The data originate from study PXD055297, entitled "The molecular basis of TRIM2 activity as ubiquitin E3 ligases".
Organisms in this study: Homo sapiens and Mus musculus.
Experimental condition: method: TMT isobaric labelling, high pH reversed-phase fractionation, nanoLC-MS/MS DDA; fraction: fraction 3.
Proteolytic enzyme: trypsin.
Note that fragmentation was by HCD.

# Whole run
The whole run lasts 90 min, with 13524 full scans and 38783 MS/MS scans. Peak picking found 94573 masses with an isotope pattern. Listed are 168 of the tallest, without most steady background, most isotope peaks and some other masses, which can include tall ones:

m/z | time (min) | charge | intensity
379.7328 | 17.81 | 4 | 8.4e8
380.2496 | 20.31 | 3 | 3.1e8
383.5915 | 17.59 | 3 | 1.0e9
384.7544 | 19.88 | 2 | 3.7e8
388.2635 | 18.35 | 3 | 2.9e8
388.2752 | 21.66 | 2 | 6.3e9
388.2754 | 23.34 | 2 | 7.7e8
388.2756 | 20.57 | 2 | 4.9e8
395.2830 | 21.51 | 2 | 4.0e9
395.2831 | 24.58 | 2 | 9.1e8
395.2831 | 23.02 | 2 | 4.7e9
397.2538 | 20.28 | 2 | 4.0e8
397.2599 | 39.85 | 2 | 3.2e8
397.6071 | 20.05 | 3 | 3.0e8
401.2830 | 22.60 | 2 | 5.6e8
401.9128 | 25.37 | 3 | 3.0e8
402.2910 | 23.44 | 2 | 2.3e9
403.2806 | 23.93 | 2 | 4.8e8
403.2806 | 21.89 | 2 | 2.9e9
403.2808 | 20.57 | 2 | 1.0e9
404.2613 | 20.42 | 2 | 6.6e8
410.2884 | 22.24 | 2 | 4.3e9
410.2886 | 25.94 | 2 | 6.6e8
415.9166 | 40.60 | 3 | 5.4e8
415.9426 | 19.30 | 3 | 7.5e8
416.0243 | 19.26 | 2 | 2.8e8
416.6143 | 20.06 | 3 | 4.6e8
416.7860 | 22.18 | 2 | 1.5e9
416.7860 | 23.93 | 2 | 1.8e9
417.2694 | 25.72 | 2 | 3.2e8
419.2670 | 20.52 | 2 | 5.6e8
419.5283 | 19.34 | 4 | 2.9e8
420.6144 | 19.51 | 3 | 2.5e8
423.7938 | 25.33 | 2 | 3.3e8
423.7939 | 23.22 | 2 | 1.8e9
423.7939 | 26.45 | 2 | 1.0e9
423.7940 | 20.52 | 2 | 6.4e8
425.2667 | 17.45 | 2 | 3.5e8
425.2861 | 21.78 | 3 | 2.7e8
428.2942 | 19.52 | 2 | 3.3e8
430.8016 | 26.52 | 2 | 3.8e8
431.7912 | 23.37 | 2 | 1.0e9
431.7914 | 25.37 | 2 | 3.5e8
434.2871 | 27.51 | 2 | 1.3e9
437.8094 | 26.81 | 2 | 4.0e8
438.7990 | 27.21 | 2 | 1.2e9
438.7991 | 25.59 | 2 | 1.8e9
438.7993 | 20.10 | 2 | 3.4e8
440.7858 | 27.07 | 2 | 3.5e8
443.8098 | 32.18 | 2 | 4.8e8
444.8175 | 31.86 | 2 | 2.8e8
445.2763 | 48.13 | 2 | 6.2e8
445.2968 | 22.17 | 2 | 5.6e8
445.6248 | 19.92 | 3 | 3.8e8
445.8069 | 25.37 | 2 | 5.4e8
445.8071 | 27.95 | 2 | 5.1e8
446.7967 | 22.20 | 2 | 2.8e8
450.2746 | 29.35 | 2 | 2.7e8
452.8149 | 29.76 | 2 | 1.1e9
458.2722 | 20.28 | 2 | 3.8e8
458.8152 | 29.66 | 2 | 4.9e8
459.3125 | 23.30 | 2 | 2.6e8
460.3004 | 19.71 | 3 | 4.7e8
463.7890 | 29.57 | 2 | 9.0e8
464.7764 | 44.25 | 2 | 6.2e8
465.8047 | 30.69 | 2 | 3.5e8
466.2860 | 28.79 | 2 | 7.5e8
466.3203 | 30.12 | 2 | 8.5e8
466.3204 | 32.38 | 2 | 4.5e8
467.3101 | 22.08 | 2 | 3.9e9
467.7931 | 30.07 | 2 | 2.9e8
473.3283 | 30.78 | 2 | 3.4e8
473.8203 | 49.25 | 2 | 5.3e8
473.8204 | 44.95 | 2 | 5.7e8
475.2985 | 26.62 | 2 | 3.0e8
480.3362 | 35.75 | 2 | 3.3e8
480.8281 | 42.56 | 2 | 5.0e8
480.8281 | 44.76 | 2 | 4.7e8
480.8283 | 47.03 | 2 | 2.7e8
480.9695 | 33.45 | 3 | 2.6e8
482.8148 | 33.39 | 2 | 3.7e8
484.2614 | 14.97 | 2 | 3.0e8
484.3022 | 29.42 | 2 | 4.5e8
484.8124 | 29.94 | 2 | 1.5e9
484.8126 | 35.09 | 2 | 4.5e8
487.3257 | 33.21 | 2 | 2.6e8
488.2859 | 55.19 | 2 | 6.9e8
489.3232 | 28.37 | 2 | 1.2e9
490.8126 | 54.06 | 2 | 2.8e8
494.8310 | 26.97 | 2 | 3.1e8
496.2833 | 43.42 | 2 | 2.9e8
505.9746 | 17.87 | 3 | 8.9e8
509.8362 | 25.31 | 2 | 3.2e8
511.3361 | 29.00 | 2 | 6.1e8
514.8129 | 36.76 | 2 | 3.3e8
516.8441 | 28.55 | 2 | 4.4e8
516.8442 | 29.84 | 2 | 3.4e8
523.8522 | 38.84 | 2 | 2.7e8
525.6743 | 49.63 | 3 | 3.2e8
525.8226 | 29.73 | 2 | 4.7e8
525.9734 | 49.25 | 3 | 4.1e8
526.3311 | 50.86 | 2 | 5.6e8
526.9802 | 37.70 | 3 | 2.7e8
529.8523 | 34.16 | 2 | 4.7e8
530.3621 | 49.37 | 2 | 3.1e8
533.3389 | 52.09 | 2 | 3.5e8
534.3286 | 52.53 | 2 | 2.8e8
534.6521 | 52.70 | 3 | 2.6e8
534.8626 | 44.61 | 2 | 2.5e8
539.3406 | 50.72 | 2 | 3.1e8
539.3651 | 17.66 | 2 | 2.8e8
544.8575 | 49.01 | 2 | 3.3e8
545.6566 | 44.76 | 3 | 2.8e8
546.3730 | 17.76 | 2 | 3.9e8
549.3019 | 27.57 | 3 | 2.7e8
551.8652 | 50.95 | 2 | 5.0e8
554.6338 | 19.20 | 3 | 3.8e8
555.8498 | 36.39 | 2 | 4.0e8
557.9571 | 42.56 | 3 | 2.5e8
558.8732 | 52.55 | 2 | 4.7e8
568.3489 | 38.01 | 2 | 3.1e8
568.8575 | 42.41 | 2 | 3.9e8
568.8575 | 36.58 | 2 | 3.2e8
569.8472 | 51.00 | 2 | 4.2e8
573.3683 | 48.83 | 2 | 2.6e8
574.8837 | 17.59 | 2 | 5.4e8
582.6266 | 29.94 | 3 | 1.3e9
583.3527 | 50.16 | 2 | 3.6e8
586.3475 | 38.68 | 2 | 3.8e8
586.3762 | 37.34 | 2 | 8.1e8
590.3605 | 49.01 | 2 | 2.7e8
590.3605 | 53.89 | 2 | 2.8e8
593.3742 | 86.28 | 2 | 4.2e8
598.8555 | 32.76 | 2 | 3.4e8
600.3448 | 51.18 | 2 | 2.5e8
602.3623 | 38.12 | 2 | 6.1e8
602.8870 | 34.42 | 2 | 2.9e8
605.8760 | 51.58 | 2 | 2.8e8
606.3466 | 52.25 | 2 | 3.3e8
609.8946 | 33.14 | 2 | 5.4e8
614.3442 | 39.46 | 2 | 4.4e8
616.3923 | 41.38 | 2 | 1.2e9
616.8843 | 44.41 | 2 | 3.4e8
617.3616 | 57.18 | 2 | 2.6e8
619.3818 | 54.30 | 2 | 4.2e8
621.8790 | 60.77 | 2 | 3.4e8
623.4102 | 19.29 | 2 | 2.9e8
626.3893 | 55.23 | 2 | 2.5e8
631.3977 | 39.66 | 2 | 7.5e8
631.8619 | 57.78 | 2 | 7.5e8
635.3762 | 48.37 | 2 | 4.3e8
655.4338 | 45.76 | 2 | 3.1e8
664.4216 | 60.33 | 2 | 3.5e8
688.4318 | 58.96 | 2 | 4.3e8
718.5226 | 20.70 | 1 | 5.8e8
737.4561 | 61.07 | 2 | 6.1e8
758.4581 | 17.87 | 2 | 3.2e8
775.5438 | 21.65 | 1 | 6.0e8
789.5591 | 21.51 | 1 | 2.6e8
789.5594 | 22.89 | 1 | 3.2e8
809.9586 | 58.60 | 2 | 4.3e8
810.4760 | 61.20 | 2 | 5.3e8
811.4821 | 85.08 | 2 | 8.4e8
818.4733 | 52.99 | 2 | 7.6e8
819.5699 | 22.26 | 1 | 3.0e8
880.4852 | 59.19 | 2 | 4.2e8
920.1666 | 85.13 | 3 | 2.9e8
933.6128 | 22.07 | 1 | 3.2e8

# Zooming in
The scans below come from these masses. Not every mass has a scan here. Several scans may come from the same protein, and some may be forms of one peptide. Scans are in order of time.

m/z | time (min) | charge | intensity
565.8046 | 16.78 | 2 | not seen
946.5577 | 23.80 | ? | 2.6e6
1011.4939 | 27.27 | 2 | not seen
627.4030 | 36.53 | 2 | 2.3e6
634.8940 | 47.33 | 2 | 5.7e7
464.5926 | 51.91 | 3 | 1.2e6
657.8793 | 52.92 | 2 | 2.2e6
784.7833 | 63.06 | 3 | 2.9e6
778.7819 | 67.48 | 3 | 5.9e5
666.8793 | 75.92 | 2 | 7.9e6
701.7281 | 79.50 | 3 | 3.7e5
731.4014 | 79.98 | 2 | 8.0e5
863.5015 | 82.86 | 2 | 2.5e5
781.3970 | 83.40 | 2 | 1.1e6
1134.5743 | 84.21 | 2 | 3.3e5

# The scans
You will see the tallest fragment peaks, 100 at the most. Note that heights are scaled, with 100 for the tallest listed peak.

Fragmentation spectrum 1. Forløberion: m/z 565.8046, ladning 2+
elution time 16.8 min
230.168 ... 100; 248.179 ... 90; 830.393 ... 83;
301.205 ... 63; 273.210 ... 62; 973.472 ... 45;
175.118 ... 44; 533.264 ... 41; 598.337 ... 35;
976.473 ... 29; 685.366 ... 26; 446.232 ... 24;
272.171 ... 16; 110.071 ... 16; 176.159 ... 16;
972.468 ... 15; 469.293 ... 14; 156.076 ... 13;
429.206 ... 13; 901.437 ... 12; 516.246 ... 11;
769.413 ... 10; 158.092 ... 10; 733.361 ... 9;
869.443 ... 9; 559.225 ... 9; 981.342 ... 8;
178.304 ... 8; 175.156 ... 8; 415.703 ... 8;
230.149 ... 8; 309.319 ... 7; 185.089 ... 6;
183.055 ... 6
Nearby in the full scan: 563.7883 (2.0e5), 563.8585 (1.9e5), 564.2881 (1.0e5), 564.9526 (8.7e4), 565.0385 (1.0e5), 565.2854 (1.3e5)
Hits:
  (tmt)-APAESPSSR (prob. 99%)
Ions assigned: y1 = 175.12 | y4 = 446.23 | y5 = 533.26 | y8 = 830.39 | y8(2+) = 415.70 | b1 = 301.21 | b3 = 469.29 | b4 = 598.34 | b5 = 685.37 | b7 = 869.44 | y1-NH3 = 158.09 | y4-NH3 = 429.21 | a1 = 273.21 | int SP = 185.09 | intact tag = 230.17

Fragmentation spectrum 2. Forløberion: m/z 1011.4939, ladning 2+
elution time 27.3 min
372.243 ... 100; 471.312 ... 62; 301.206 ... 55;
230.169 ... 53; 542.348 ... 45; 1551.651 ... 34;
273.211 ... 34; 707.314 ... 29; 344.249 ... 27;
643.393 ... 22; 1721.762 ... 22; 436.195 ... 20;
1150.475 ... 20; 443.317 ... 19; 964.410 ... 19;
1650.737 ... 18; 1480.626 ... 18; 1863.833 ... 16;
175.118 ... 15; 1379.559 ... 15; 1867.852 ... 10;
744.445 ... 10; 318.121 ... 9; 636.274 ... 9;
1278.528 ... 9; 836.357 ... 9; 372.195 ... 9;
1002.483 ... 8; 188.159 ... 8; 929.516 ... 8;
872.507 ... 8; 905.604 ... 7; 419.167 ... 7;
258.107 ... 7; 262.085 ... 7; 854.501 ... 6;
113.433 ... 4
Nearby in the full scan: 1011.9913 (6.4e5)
Hits:
  (tmt)-AAVATTQGEQEAAETC(cam)R (prob. 99%)
Ions assigned: y1 = 175.12 | y3 = 436.20 | y5 = 636.27 | y6 = 707.31 | y7 = 836.36 | y8 = 964.41 | y10 = 1150.48 | y11 = 1278.53 | y12 = 1379.56 | y13 = 1480.63 | y14 = 1551.65 | y15 = 1650.74 | y16 = 1721.76 | b1 = 301.21 | b2 = 372.24 | b3 = 471.31 | b4 = 542.35 | b5 = 643.39 | b6 = 744.45 | b7 = 872.51 | b8 = 929.52 | y2-NH3 = 318.12 | y3-NH3 = 419.17 | b7-H2O = 854.50 | a1 = 273.21 | a2 = 344.25 | a3 = 443.32 | parent-H2O(2+) = 1002.48 | int EQ = 258.11 | int TC(cam) = 262.09 | intact tag = 230.17

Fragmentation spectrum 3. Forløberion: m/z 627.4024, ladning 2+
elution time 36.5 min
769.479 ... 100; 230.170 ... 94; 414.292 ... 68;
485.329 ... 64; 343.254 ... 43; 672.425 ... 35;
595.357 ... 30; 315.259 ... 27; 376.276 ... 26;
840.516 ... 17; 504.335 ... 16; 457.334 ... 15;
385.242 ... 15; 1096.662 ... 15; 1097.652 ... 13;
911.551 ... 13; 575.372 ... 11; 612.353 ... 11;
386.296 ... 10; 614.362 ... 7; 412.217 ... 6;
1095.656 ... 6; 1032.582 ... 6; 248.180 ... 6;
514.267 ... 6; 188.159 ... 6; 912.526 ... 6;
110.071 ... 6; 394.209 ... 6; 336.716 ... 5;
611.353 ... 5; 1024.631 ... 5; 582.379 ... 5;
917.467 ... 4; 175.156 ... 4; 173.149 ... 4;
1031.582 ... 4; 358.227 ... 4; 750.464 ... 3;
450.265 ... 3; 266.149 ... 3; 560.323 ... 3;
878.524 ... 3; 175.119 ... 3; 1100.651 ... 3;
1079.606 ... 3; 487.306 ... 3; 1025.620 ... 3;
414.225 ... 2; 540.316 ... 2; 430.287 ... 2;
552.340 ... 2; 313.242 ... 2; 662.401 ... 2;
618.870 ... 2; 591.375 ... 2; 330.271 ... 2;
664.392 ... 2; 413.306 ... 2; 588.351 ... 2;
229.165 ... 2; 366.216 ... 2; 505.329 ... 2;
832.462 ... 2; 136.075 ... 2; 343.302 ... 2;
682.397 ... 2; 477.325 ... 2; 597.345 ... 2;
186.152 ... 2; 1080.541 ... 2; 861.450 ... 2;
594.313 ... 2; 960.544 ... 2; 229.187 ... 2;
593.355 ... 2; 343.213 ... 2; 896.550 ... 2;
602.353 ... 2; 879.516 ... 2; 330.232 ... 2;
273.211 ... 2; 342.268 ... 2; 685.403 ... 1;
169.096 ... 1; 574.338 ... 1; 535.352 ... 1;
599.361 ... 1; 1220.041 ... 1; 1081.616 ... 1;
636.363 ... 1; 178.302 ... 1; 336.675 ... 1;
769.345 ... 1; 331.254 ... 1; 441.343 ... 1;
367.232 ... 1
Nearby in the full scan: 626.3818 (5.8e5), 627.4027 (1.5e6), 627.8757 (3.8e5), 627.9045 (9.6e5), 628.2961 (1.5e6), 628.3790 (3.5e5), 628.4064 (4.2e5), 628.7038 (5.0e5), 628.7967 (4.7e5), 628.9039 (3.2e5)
Hits:
  (tmt)-LAAPPAQK(tmt) (prob. 99%)
Ions assigned: y1 = 376.28 | y2 = 504.34 | y3 = 575.37 | y4 = 672.43 | y4(2+) = 336.72 | y5 = 769.48 | y5(2+) = 385.24 | y6 = 840.52 | y7 = 911.55 | b1 = 343.25 | b2 = 414.29 | b3 = 485.33 | b4 = 582.38 | b6 = 750.46 | b7 = 878.52 | y2-NH3 = 487.31 | a1 = 315.26 | a2 = 386.30 | a3 = 457.33 | int AP = 169.10 | int APP = 266.15 | int PPAQ = 394.21 | intact tag = 230.17

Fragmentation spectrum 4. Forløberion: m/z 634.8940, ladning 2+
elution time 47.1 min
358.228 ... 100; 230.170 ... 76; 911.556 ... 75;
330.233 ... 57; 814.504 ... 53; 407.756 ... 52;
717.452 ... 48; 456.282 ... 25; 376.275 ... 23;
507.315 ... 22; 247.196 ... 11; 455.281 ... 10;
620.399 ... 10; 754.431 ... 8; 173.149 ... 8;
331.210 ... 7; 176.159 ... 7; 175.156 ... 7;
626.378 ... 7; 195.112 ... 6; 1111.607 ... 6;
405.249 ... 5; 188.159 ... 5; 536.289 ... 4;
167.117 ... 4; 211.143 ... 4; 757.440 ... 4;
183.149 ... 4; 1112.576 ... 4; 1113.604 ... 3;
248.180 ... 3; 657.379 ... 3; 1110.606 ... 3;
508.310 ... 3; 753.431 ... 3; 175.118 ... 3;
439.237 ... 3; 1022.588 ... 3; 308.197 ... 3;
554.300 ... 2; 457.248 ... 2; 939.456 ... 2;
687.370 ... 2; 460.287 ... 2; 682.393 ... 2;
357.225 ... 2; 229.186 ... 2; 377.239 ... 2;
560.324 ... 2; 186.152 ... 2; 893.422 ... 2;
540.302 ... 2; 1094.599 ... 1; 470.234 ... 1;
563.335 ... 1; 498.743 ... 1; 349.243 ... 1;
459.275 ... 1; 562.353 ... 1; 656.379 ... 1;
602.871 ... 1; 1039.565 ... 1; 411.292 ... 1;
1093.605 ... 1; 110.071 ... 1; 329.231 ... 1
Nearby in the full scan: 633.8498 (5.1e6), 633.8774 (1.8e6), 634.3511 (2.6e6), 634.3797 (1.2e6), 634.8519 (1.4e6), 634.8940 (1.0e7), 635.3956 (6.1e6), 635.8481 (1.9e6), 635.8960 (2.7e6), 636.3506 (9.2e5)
Hits:
  (tmt)-QPPPLMK(tmt) (prob. 99%)
Ions assigned: y1 = 376.28 | y2 = 507.32 | y3 = 620.40 | y4 = 717.45 | y5 = 814.50 | y5(2+) = 407.76 | y6 = 911.56 | y6(2+) = 456.28 | b1 = 358.23 | b2 = 455.28 | a1 = 330.23 | parent-NH3(2+) = 626.38 | int PP-CO = 167.12 | int PL-CO = 183.15 | int PP = 195.11 | int PL = 211.14 | int PPL = 308.20 | int PPPL = 405.25 | int PPLM = 439.24 | int PPPLM = 536.29 | intact tag = 230.17

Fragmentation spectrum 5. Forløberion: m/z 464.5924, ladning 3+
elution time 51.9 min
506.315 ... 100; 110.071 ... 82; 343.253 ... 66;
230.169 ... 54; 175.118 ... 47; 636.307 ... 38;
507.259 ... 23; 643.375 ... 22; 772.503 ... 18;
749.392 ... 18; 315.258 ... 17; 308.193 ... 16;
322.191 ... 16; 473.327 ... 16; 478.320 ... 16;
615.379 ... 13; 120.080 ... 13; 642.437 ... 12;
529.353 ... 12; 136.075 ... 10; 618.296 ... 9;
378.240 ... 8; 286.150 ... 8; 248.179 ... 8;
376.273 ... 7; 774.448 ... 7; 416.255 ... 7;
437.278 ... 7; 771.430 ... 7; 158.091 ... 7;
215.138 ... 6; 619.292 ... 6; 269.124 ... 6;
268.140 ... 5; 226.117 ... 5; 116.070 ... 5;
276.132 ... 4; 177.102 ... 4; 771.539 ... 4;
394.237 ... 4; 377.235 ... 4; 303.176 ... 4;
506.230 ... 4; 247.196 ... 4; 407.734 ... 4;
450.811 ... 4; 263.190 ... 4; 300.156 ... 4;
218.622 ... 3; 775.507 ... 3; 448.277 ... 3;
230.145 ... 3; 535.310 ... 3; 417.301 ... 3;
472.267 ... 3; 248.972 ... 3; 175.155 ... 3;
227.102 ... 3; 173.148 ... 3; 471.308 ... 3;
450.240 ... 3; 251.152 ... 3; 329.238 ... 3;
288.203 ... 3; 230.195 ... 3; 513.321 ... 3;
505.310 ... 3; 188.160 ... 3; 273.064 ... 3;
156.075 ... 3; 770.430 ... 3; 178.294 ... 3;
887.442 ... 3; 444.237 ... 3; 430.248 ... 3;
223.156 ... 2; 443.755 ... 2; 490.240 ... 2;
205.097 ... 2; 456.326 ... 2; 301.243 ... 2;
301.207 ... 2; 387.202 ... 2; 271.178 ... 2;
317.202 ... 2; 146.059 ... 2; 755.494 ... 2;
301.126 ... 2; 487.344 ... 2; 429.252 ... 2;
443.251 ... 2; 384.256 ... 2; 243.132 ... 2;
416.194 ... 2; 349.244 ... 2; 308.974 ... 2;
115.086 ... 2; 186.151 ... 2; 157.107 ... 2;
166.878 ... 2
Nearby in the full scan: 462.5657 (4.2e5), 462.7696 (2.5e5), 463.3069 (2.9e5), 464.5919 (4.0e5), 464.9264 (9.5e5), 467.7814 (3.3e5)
Hits:
  (tmt)-LYHLEGFQR (prob. 99%)
Ions assigned: y1 = 175.12 | y2 = 303.18 | y3 = 450.24 | y4 = 507.26 | y5 = 636.31 | y6 = 749.39 | b1 = 343.25 | b2 = 506.32 | b3 = 643.38 | b3(2+) = 322.19 | b5(2+) = 443.25 | y1-H2O = 157.11 | y1-NH3 = 158.09 | y2-NH3 = 286.15 | y4-NH3 = 490.24 | y5-H2O = 618.30 | a1 = 315.26 | a2 = 478.32 | a3 = 615.38 | int GF-CO = 177.10 | int GF = 205.10 | int LE-CO = 215.14 | int LE = 243.13 | int FQ = 276.13 | int LEG = 300.16 | int YH = 301.13 | imm H = 110.07 | imm F = 120.08 | imm Y = 136.08 | intact tag = 230.17

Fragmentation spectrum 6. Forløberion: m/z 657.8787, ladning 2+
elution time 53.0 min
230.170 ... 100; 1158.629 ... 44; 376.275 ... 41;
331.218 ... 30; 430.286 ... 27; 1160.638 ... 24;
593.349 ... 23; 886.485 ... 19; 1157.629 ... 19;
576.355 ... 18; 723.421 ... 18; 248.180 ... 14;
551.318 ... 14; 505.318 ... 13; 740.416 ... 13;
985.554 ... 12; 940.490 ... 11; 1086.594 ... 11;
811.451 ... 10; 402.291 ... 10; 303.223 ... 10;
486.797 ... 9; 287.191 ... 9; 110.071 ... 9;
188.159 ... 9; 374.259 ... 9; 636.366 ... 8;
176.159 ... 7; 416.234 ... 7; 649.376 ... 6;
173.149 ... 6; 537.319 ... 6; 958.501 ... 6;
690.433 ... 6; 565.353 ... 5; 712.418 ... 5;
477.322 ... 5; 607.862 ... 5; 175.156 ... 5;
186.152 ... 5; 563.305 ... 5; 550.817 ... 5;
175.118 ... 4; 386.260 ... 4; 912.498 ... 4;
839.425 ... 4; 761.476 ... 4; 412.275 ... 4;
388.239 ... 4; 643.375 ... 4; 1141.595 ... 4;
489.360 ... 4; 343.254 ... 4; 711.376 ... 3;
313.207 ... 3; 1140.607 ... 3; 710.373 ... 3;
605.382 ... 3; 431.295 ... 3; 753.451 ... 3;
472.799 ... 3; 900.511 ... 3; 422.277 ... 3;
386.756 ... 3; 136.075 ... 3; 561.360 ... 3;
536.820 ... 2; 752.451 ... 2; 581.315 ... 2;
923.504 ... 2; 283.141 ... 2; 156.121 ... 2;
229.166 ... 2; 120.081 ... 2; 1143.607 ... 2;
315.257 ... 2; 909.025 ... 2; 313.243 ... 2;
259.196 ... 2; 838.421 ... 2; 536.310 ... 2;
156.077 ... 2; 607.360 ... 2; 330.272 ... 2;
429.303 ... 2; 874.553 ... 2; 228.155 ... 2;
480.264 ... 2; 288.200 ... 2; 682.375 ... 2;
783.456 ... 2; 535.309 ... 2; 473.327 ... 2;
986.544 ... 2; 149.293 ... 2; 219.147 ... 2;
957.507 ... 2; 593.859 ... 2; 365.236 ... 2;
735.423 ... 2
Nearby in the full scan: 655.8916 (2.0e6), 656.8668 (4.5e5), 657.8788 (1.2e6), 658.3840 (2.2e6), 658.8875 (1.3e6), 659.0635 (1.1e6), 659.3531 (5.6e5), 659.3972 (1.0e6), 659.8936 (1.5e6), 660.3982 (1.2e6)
Hits:
  (tmt)-GEFFQTK(tmt) (prob. 85%)
Ions assigned: y1 = 376.28 | y2 = 477.32 | y3 = 605.38 | y4 = 752.45 | b1 = 287.19 | b2 = 416.23 | b3 = 563.31 | b4 = 710.37 | b5 = 838.42 | y4-NH3 = 735.42 | a1 = 259.20 | a2 = 388.24 | a3 = 535.31 | a4 = 682.38 | imm F = 120.08 | intact tag = 230.17

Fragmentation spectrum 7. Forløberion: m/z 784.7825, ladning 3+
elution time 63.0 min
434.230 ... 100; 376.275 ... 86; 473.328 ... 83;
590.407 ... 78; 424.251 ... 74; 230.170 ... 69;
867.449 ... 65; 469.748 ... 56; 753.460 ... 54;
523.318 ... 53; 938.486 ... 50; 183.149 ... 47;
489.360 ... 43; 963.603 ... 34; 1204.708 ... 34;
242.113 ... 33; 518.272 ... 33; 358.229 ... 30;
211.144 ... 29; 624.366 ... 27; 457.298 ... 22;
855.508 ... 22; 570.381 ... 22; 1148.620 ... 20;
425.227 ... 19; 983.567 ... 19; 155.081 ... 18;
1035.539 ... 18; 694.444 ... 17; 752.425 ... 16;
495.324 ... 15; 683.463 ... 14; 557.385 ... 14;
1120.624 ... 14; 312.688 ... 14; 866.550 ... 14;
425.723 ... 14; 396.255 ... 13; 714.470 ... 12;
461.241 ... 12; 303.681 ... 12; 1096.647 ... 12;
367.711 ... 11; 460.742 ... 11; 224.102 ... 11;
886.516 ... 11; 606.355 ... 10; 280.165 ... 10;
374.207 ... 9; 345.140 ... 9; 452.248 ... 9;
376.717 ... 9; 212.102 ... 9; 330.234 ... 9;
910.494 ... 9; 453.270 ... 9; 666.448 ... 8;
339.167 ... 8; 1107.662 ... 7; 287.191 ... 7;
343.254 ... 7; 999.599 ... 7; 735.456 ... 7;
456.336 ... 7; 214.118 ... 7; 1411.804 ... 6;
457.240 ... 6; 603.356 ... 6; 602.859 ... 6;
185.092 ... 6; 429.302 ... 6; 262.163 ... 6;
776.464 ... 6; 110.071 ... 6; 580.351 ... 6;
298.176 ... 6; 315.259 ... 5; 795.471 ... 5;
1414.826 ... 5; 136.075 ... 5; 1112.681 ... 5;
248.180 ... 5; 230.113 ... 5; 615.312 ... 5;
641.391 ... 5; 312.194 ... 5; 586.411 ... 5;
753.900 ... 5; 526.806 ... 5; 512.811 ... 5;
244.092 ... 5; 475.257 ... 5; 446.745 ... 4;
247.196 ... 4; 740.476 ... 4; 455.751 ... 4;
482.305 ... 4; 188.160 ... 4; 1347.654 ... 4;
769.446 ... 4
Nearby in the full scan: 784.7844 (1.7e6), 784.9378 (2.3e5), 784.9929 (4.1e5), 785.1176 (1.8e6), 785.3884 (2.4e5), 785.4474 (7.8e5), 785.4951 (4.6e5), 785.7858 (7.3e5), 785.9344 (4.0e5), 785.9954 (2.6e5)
Hits:
  (tmt)-GHVTQDAPIPGSPLYTIK(tmt) (prob. 99%)
Ions assigned: y1 = 376.28 | y2 = 489.36 | y3 = 590.41 | y4 = 753.46 | y5 = 866.55 | y6 = 963.60 | y6(2+) = 482.31 | y8 = 1107.66 | y9 = 1204.71 | y9(2+) = 602.86 | b1 = 287.19 | b2 = 424.25 | b3 = 523.32 | b3(2+) = 262.16 | b4 = 624.37 | b4(2+) = 312.69 | b5 = 752.43 | b5(2+) = 376.72 | b6 = 867.45 | b6(2+) = 434.23 | b7 = 938.49 | b7(2+) = 469.75 | b8 = 1035.54 | b8(2+) = 518.27 | b9 = 1148.62 | y4-H2O = 735.46 | b4-H2O = 606.36 | b4-H2O(2+) = 303.68 | b5-H2O(2+) = 367.71 | b6-H2O(2+) = 425.23 | b6-NH3(2+) = 425.72 | b7-H2O(2+) = 460.74 | b7-NH3(2+) = 461.24 | a2 = 396.26 | a3 = 495.32 | a7 = 910.49 | a9 = 1120.62 | int PG = 155.08 | int PI-CO = 183.15 | int SP = 185.09 | int PI = 211.14 | int TQ-H2O = 212.10 | int PGS-H2O = 224.10 | int TQ = 230.11 | int PGS = 242.11 | int QD = 244.09 | int SPL-H2O = 280.17 | int SPL = 298.18 | int PGSP = 339.17 | int TQD = 345.14 | int PLY = 374.21 | int PIPGS = 452.25 | int PLYT = 475.26 | int PGSPLY = 615.31 | imm H = 110.07 | imm Y = 136.08 | intact tag = 230.17 | y9(2+) isotope = 603.36
Probable second peptide in the scan: (tmt)-QVLLGDQIPK(tmt) (2+, m/z 784.99): b2 = 457.30 | y2 = 473.33 | b3 = 570.38 | y3 = 586.41 | b4 = 683.46 | y4 = 714.47 | b6 = 855.51 | y6 = 886.52 | b7 = 983.57 | y7 = 999.60 | b8 = 1096.65 | y8 = 1112.68

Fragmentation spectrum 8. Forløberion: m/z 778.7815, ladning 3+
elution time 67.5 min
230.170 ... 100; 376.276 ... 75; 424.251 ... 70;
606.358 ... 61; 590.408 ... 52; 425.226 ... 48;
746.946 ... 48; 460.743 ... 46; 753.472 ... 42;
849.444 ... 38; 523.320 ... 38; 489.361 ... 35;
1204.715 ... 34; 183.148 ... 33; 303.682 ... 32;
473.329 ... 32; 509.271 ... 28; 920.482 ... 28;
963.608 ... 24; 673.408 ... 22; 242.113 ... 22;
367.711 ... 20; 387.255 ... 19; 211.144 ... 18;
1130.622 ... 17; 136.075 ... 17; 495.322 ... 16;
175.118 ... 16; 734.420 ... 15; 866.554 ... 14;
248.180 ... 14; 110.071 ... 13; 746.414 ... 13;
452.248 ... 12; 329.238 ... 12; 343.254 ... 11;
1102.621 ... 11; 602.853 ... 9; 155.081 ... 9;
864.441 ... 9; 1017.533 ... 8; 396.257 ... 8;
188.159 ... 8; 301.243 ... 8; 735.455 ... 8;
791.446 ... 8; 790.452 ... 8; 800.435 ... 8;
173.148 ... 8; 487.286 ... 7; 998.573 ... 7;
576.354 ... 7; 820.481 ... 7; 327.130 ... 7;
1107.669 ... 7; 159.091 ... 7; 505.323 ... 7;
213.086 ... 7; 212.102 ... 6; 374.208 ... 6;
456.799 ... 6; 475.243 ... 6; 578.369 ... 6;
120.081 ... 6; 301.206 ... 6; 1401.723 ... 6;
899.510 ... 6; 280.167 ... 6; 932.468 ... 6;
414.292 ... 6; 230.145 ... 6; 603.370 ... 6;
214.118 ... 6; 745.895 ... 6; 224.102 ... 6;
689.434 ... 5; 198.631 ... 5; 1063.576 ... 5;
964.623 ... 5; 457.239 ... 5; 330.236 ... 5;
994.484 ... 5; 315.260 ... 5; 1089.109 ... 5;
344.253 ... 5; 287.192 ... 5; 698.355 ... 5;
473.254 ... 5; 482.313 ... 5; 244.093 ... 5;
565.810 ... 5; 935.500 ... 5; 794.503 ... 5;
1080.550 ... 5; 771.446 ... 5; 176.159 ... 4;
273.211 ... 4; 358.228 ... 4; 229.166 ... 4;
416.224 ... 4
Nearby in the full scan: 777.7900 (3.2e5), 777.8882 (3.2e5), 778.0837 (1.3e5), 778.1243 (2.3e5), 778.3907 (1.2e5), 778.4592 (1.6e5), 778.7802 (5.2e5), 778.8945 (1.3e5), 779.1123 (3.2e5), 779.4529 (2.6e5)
Compared with scan 7, the neutral mass is about 18.00 Da lighter. Recurring here: that scan's y2, y3, y4, y5, y6, y6(2+), y8 and y9. Shifted by that mass, divided by the ion's charge: that scan's b4 to 606.36, b4(2+) to 303.68, b5 to 734.42, b5(2+) to 367.71, b6 to 849.44.
Hits:
  (tmt)-GHVT(-h2o)QDAPIPGSPLYTIK(tmt) (prob. 90%)
Ions assigned: y1 = 376.28 | y2 = 489.36 | y3 = 590.41 | y4 = 753.47 | y5 = 866.55 | y6 = 963.61 | y6(2+) = 482.31 | y8 = 1107.67 | y9 = 1204.72 | b1 = 287.19 | b2 = 424.25 | b3 = 523.32 | b4 = 606.36 | b4(2+) = 303.68 | b5 = 734.42 | b5(2+) = 367.71 | b6 = 849.44 | b6(2+) = 425.23 | b7 = 920.48 | b7(2+) = 460.74 | b8 = 1017.53 | b8(2+) = 509.27 | b9 = 1130.62 | b9(2+) = 565.81 | y4-H2O = 735.46 | b6-H2O(2+) = 416.22 | a2 = 396.26 | a3 = 495.32 | a9 = 1102.62 | int PG = 155.08 | int PI-CO = 183.15 | int PI = 211.14 | int T(-h2o)Q = 212.10 | int PGS-H2O = 224.10 | int PGS = 242.11 | int QD = 244.09 | int T(-h2o)QD = 327.13 | int PLY = 374.21 | int PIPGS = 452.25 | imm H = 110.07 | imm Y = 136.08 | intact tag = 230.17

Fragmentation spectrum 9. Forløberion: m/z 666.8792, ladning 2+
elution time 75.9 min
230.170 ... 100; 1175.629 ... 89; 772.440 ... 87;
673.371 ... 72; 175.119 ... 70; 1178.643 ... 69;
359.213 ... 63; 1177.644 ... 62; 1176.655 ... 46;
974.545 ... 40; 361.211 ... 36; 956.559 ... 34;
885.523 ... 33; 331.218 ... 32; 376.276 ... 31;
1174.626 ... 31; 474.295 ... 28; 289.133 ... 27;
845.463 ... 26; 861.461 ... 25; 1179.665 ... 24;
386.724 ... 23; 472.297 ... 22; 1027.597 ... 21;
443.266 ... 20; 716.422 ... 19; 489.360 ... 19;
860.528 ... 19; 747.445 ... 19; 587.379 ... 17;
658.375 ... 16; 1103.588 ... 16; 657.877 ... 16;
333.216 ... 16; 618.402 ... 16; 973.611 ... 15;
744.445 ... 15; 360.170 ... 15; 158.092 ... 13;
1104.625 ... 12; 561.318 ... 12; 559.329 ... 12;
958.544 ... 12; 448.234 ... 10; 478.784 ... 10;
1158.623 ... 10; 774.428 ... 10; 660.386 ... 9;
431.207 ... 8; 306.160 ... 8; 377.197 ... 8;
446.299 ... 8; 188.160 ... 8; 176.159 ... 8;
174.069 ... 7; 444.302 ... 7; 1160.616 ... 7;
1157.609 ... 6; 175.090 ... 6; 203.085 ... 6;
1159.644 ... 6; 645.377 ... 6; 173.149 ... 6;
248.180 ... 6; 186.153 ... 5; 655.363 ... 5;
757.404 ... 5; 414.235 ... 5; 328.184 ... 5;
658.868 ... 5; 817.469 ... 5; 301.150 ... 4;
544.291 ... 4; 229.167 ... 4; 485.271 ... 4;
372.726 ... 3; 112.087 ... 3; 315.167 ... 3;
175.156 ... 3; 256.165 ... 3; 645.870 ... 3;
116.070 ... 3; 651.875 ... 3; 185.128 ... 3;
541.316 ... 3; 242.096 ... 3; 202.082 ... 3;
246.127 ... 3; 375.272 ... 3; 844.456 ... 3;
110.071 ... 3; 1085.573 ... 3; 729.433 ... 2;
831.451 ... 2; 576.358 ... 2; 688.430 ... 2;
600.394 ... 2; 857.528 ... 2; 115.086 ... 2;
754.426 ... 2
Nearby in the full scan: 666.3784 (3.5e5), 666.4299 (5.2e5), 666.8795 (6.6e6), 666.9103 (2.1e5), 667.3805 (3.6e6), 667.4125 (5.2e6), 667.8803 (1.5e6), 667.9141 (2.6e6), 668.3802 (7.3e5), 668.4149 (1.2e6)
Hits:
  (tmt)-ELSNVLAAMR (prob. 99%)
Ions assigned: y1 = 175.12 | y2 = 306.16 | y3 = 377.20 | y4 = 448.23 | y5 = 561.32 | y6 = 660.39 | y7 = 774.43 | y8 = 861.46 | y9 = 974.55 | b1 = 359.21 | b2 = 472.30 | b3 = 559.33 | b4 = 673.37 | b5 = 772.44 | b6 = 885.52 | b7 = 956.56 | b8 = 1027.60 | y1-NH3 = 158.09 | y2-NH3 = 289.13 | y3-NH3 = 360.17 | y4-NH3 = 431.21 | y5-NH3 = 544.29 | y7-NH3 = 757.40 | b3-H2O = 541.32 | b4-H2O = 655.36 | b5-H2O = 754.43 | a1 = 331.22 | a2 = 444.30 | a4 = 645.38 | a5 = 744.45 | a6 = 857.53 | parent-H2O(2+) = 657.88 | int AM-CO = 175.09 | int LA = 185.13 | int SN = 202.08 | int AM = 203.09 | int LAA = 256.17 | int SNV = 301.15 | int LSN = 315.17 | int LSNV = 414.24 | imm R-NH3 = 112.09 | intact tag = 230.17 | parent-H2O(2+) isotope = 658.38

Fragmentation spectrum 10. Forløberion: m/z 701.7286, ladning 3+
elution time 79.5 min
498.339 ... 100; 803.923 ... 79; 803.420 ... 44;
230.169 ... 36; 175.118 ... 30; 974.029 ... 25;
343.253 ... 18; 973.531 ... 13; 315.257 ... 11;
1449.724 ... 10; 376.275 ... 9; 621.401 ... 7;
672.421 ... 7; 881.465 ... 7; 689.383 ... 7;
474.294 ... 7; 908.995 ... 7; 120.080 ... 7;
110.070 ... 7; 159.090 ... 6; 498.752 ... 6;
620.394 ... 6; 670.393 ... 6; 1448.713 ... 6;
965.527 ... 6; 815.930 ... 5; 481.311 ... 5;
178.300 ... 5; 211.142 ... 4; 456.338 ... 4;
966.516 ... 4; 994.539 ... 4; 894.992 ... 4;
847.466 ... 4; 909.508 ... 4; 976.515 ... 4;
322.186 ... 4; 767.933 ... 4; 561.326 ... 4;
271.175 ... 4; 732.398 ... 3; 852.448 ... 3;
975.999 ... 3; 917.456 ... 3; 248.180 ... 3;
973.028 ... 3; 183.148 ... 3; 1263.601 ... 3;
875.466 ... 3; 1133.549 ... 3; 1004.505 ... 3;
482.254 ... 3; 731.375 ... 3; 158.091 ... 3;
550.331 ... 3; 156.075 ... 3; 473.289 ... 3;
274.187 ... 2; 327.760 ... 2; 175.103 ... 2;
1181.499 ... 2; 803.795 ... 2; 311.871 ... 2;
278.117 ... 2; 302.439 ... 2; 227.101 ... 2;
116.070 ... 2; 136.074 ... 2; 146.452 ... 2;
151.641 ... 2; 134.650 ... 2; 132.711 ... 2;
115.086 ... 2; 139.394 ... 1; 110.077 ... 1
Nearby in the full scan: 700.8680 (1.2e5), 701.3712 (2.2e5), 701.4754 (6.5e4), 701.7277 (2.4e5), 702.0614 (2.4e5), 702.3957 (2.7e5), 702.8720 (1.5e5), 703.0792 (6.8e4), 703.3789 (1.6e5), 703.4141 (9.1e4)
Hits:
  (tmt)-IMSQWEEK(tmt)DPLLR (prob. 99%)
Ions assigned: y1 = 175.12 | y4 = 498.34 | y7(2+) = 550.33 | b1 = 343.25 | b2 = 474.29 | b3 = 561.33 | b4 = 689.38 | b5 = 875.47 | b6 = 1004.51 | b7 = 1133.55 | b9(2+) = 803.42 | y1-NH3 = 158.09 | y2-NH3 = 271.18 | y4-NH3 = 481.31 | a1 = 315.26 | a5 = 847.47 | a6 = 976.52 | int PL-CO = 183.15 | int PL = 211.14 | int K(tmt)D = 473.29 | int EEK(tmt)D = 731.38 | imm W = 159.09 | intact tag = 230.17 | b9(2+) isotope = 803.92

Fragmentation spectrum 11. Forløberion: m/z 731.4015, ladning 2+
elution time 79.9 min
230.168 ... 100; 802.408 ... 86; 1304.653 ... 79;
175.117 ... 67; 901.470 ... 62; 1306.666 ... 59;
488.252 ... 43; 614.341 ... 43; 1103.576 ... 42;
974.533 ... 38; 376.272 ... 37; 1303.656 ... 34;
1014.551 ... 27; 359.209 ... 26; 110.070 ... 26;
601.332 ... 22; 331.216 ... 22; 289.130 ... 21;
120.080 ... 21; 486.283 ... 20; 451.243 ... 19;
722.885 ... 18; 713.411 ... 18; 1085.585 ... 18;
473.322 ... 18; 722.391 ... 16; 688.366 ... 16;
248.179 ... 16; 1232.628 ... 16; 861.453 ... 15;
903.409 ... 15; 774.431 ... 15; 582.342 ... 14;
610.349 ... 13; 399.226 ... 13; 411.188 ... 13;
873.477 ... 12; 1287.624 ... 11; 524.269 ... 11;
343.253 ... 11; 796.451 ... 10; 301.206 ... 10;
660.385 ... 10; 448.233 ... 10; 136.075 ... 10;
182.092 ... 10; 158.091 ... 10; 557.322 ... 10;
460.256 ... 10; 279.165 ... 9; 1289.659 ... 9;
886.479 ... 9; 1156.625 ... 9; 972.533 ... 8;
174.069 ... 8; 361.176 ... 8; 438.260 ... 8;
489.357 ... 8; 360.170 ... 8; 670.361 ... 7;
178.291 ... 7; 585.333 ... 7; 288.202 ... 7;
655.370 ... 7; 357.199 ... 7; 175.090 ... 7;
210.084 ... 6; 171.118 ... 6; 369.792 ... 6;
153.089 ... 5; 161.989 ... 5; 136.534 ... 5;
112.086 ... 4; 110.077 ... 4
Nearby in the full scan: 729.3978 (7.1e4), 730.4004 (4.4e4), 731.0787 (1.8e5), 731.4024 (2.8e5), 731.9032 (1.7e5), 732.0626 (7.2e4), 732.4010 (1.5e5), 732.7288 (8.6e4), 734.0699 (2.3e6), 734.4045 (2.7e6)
Relative to scan 9, this peptide measures about 129.04 Da heavier. Shared peaks include that scan's b1, y1, y4, y6, y7, y8 and y9. Shifted by that mass: scan 9's b2 to 601.33 (b3 here), b3 to 688.37 (b4 here), b4 to 802.41 (b5 here), b5 to 901.47 (b6 here), b6 to 1014.55 (b7 here).
Hits:
  (tmt)-EELSNVLAAMR (prob. 99%)
Ions assigned: y1 = 175.12 | y4 = 448.23 | y6 = 660.39 | y7 = 774.43 | y8 = 861.45 | y9 = 974.53 | y10 = 1103.58 | b1 = 359.21 | b2 = 488.25 | b3 = 601.33 | b4 = 688.37 | b5 = 802.41 | b6 = 901.47 | b7 = 1014.55 | b8 = 1085.59 | b9 = 1156.63 | y1-NH3 = 158.09 | y2-NH3 = 289.13 | y3-NH3 = 360.17 | b4-H2O = 670.36 | a1 = 331.22 | a2 = 460.26 | a6 = 873.48 | parent-H2O(2+) = 722.39 | parent-NH3(2+) = 722.89 | imm R-NH3 = 112.09 | intact tag = 230.17

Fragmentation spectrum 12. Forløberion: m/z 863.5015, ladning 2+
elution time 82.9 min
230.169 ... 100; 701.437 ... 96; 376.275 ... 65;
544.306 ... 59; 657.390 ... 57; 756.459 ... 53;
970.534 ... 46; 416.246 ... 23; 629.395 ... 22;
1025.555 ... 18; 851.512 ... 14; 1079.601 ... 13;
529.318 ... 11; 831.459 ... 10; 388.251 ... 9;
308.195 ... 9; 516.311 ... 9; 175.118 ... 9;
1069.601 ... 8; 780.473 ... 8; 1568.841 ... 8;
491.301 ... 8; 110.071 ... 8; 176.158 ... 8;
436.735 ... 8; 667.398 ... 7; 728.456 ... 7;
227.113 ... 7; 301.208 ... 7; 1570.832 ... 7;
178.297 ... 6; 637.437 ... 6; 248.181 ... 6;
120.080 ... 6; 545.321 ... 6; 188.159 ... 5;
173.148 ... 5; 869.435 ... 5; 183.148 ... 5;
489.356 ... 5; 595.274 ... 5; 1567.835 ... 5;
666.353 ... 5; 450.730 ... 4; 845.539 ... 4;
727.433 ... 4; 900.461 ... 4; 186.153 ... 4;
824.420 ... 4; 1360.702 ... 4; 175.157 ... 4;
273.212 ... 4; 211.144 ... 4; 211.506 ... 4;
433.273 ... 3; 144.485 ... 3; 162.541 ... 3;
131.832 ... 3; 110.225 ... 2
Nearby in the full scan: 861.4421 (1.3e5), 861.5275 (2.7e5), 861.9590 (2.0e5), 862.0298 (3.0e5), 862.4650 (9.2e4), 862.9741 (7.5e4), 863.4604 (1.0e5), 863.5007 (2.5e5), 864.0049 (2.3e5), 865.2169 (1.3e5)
Hits:
  (tmt)-WQIVPGDPLDK(tmt) (prob. 99%)
Ions assigned: y1 = 376.28 | y2 = 491.30 | y4 = 701.44 | y7 = 970.53 | y8 = 1069.60 | b1 = 416.25 | b2 = 544.31 | b3 = 657.39 | b4 = 756.46 | b7 = 1025.56 | a1 = 388.25 | a2 = 516.31 | a3 = 629.40 | int PL-CO = 183.15 | int PL = 211.14 | int PGDPLD = 595.27 | intact tag = 230.17

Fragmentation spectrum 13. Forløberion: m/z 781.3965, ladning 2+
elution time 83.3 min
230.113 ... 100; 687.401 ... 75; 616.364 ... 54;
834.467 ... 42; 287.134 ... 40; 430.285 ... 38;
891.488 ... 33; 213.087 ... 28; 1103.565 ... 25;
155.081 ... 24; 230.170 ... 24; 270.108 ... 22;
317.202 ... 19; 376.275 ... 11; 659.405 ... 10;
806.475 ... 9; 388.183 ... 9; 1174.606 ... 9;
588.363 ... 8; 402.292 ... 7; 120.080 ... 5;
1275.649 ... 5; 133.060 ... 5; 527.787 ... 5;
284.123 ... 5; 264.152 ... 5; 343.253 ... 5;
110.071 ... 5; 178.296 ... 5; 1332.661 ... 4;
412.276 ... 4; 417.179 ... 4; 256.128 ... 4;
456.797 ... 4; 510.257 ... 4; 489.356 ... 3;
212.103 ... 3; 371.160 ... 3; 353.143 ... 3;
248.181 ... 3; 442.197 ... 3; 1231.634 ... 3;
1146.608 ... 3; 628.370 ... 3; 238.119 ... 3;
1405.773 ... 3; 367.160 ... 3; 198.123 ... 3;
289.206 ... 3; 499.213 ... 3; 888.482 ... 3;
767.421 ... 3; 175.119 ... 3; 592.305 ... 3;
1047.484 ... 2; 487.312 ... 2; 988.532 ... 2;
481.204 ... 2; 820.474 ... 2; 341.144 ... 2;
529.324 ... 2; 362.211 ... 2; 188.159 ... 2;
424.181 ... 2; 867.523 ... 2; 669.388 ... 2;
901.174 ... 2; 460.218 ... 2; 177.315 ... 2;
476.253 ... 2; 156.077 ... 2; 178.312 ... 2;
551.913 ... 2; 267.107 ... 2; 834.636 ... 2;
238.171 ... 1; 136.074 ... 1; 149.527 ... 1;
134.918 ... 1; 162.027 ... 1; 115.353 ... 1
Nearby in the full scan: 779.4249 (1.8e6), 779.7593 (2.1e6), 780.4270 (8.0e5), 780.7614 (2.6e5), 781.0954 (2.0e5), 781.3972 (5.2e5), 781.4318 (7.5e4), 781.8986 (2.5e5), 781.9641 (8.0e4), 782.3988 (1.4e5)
Hits:
  (tmt)-SIWAFGPDATGPN (prob. 99%)
Ions assigned: y1 = 133.06 | y2 = 230.11 | y3 = 287.13 | y4 = 388.18 | b1 = 317.20 | b2 = 430.29 | b3 = 616.36 | b4 = 687.40 | b5 = 834.47 | b6 = 891.49 | b8 = 1103.57 | b9 = 1174.61 | b10 = 1275.65 | y2-H2O = 212.10 | y2-NH3 = 213.09 | y3-NH3 = 270.11 | y5-NH3 = 442.20 | b2-H2O = 412.28 | b4-H2O = 669.39 | a1 = 289.21 | a2 = 402.29 | a3 = 588.36 | a4 = 659.41 | a5 = 806.48 | a9 = 1146.61 | int GP = 155.08 | int TGP-H2O = 238.12 | int TGP = 256.13 | int PDA = 284.12 | int GPDA = 341.14 | int FGPD = 417.18 | imm F = 120.08 | intact tag = 230.17

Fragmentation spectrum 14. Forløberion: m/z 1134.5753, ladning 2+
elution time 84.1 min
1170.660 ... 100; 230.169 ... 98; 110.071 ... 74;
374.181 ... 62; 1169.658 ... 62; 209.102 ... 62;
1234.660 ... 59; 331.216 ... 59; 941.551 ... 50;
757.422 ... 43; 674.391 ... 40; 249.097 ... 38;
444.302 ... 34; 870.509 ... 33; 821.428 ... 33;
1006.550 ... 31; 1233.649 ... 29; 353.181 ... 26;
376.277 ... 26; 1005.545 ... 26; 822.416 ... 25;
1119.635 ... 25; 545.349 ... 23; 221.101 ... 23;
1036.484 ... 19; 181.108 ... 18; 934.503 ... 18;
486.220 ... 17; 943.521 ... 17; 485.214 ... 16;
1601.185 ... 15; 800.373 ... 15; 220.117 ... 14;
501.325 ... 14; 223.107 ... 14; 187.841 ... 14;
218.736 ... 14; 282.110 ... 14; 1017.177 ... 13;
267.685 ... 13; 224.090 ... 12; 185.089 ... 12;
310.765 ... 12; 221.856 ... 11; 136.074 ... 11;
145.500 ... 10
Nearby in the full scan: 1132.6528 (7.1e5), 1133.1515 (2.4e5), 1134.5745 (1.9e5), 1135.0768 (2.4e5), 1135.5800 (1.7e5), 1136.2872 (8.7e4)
Hits:
  (tmt)-TLTEM(ox)LALDPSVSYQHAF (prob. 99%)
Ions assigned: y3 = 374.18 | b1 = 331.22 | b2 = 444.30 | b3 = 545.35 | b4 = 674.39 | b5 = 821.43 | b6 = 934.50 | b7 = 1005.55 | b9 = 1233.65 | y4-NH3 = 485.21 | b5-CH4SO = 757.42 | b6-CH4SO = 870.51 | b7-CH4SO = 941.55 | b9-CH4SO = 1169.66 | imm H = 110.07 | imm Y = 136.07 | intact tag = 230.17 | b7 isotope = 1006.55

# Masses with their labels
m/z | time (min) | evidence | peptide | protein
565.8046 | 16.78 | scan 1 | (tmt)-APAESPSSR | Pold3
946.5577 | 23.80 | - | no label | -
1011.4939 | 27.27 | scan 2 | (tmt)-AAVATTQGEQEAAETC(cam)R | Noc2l
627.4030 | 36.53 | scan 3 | (tmt)-LAAPPAQK(tmt) | Pold3
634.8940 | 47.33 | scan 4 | (tmt)-QPPPLMK(tmt) | Trp53i11 (or a close relative)
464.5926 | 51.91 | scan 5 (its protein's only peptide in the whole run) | (tmt)-LYHLEGFQR | Psd2 (rests on one peptide)
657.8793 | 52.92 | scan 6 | (tmt)-GEFFQTK(tmt) | Eftud2
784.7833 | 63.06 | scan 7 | (tmt)-GHVTQDAPIPGSPLYTIK(tmt) | Eftud2
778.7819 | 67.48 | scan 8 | (tmt)-GHVT(-h2o)QDAPIPGSPLYTIK(tmt) | Eftud2
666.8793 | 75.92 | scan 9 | (tmt)-ELSNVLAAMR | Rpl36
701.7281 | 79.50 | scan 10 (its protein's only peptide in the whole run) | (tmt)-IMSQWEEK(tmt)DPLLR | Dennd5b (rests on one peptide)
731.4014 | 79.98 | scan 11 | (tmt)-EELSNVLAAMR | Rpl36
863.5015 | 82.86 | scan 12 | (tmt)-WQIVPGDPLDK(tmt) | Eftud2
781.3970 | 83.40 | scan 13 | (tmt)-SIWAFGPDATGPN | Eftud2
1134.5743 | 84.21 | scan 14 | (tmt)-TLTEM(ox)LALDPSVSYQHAF | Noc2l

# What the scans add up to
- Scans 1 and 3: 2 peptides of DNA polymerase delta subunit 3 (Pold3, Q9EQ28). These scans cover residues 144-152 and 273-280 of its 462 residues.
- Scans 2 and 14: 2 peptides of Nucleolar complex protein 2 homolog (Noc2l, Q9WV70). These scans cover residues 180-196 and 362-379 of its 747 residues.
- Scans 6, 7, 8, 12 and 13: 4 peptides of 116 kDa U5 small nuclear ribonucleoprotein component (Eftud2, O08810). These scans cover residues 714-720, 730-742, 854-871 and 903-913 of its 971 residues.
- Scans 9 and 11: 2 peptides of Large ribosomal subunit protein eL36 (Rpl36, P47964). These scans cover residues 88-98 of its 105 residues.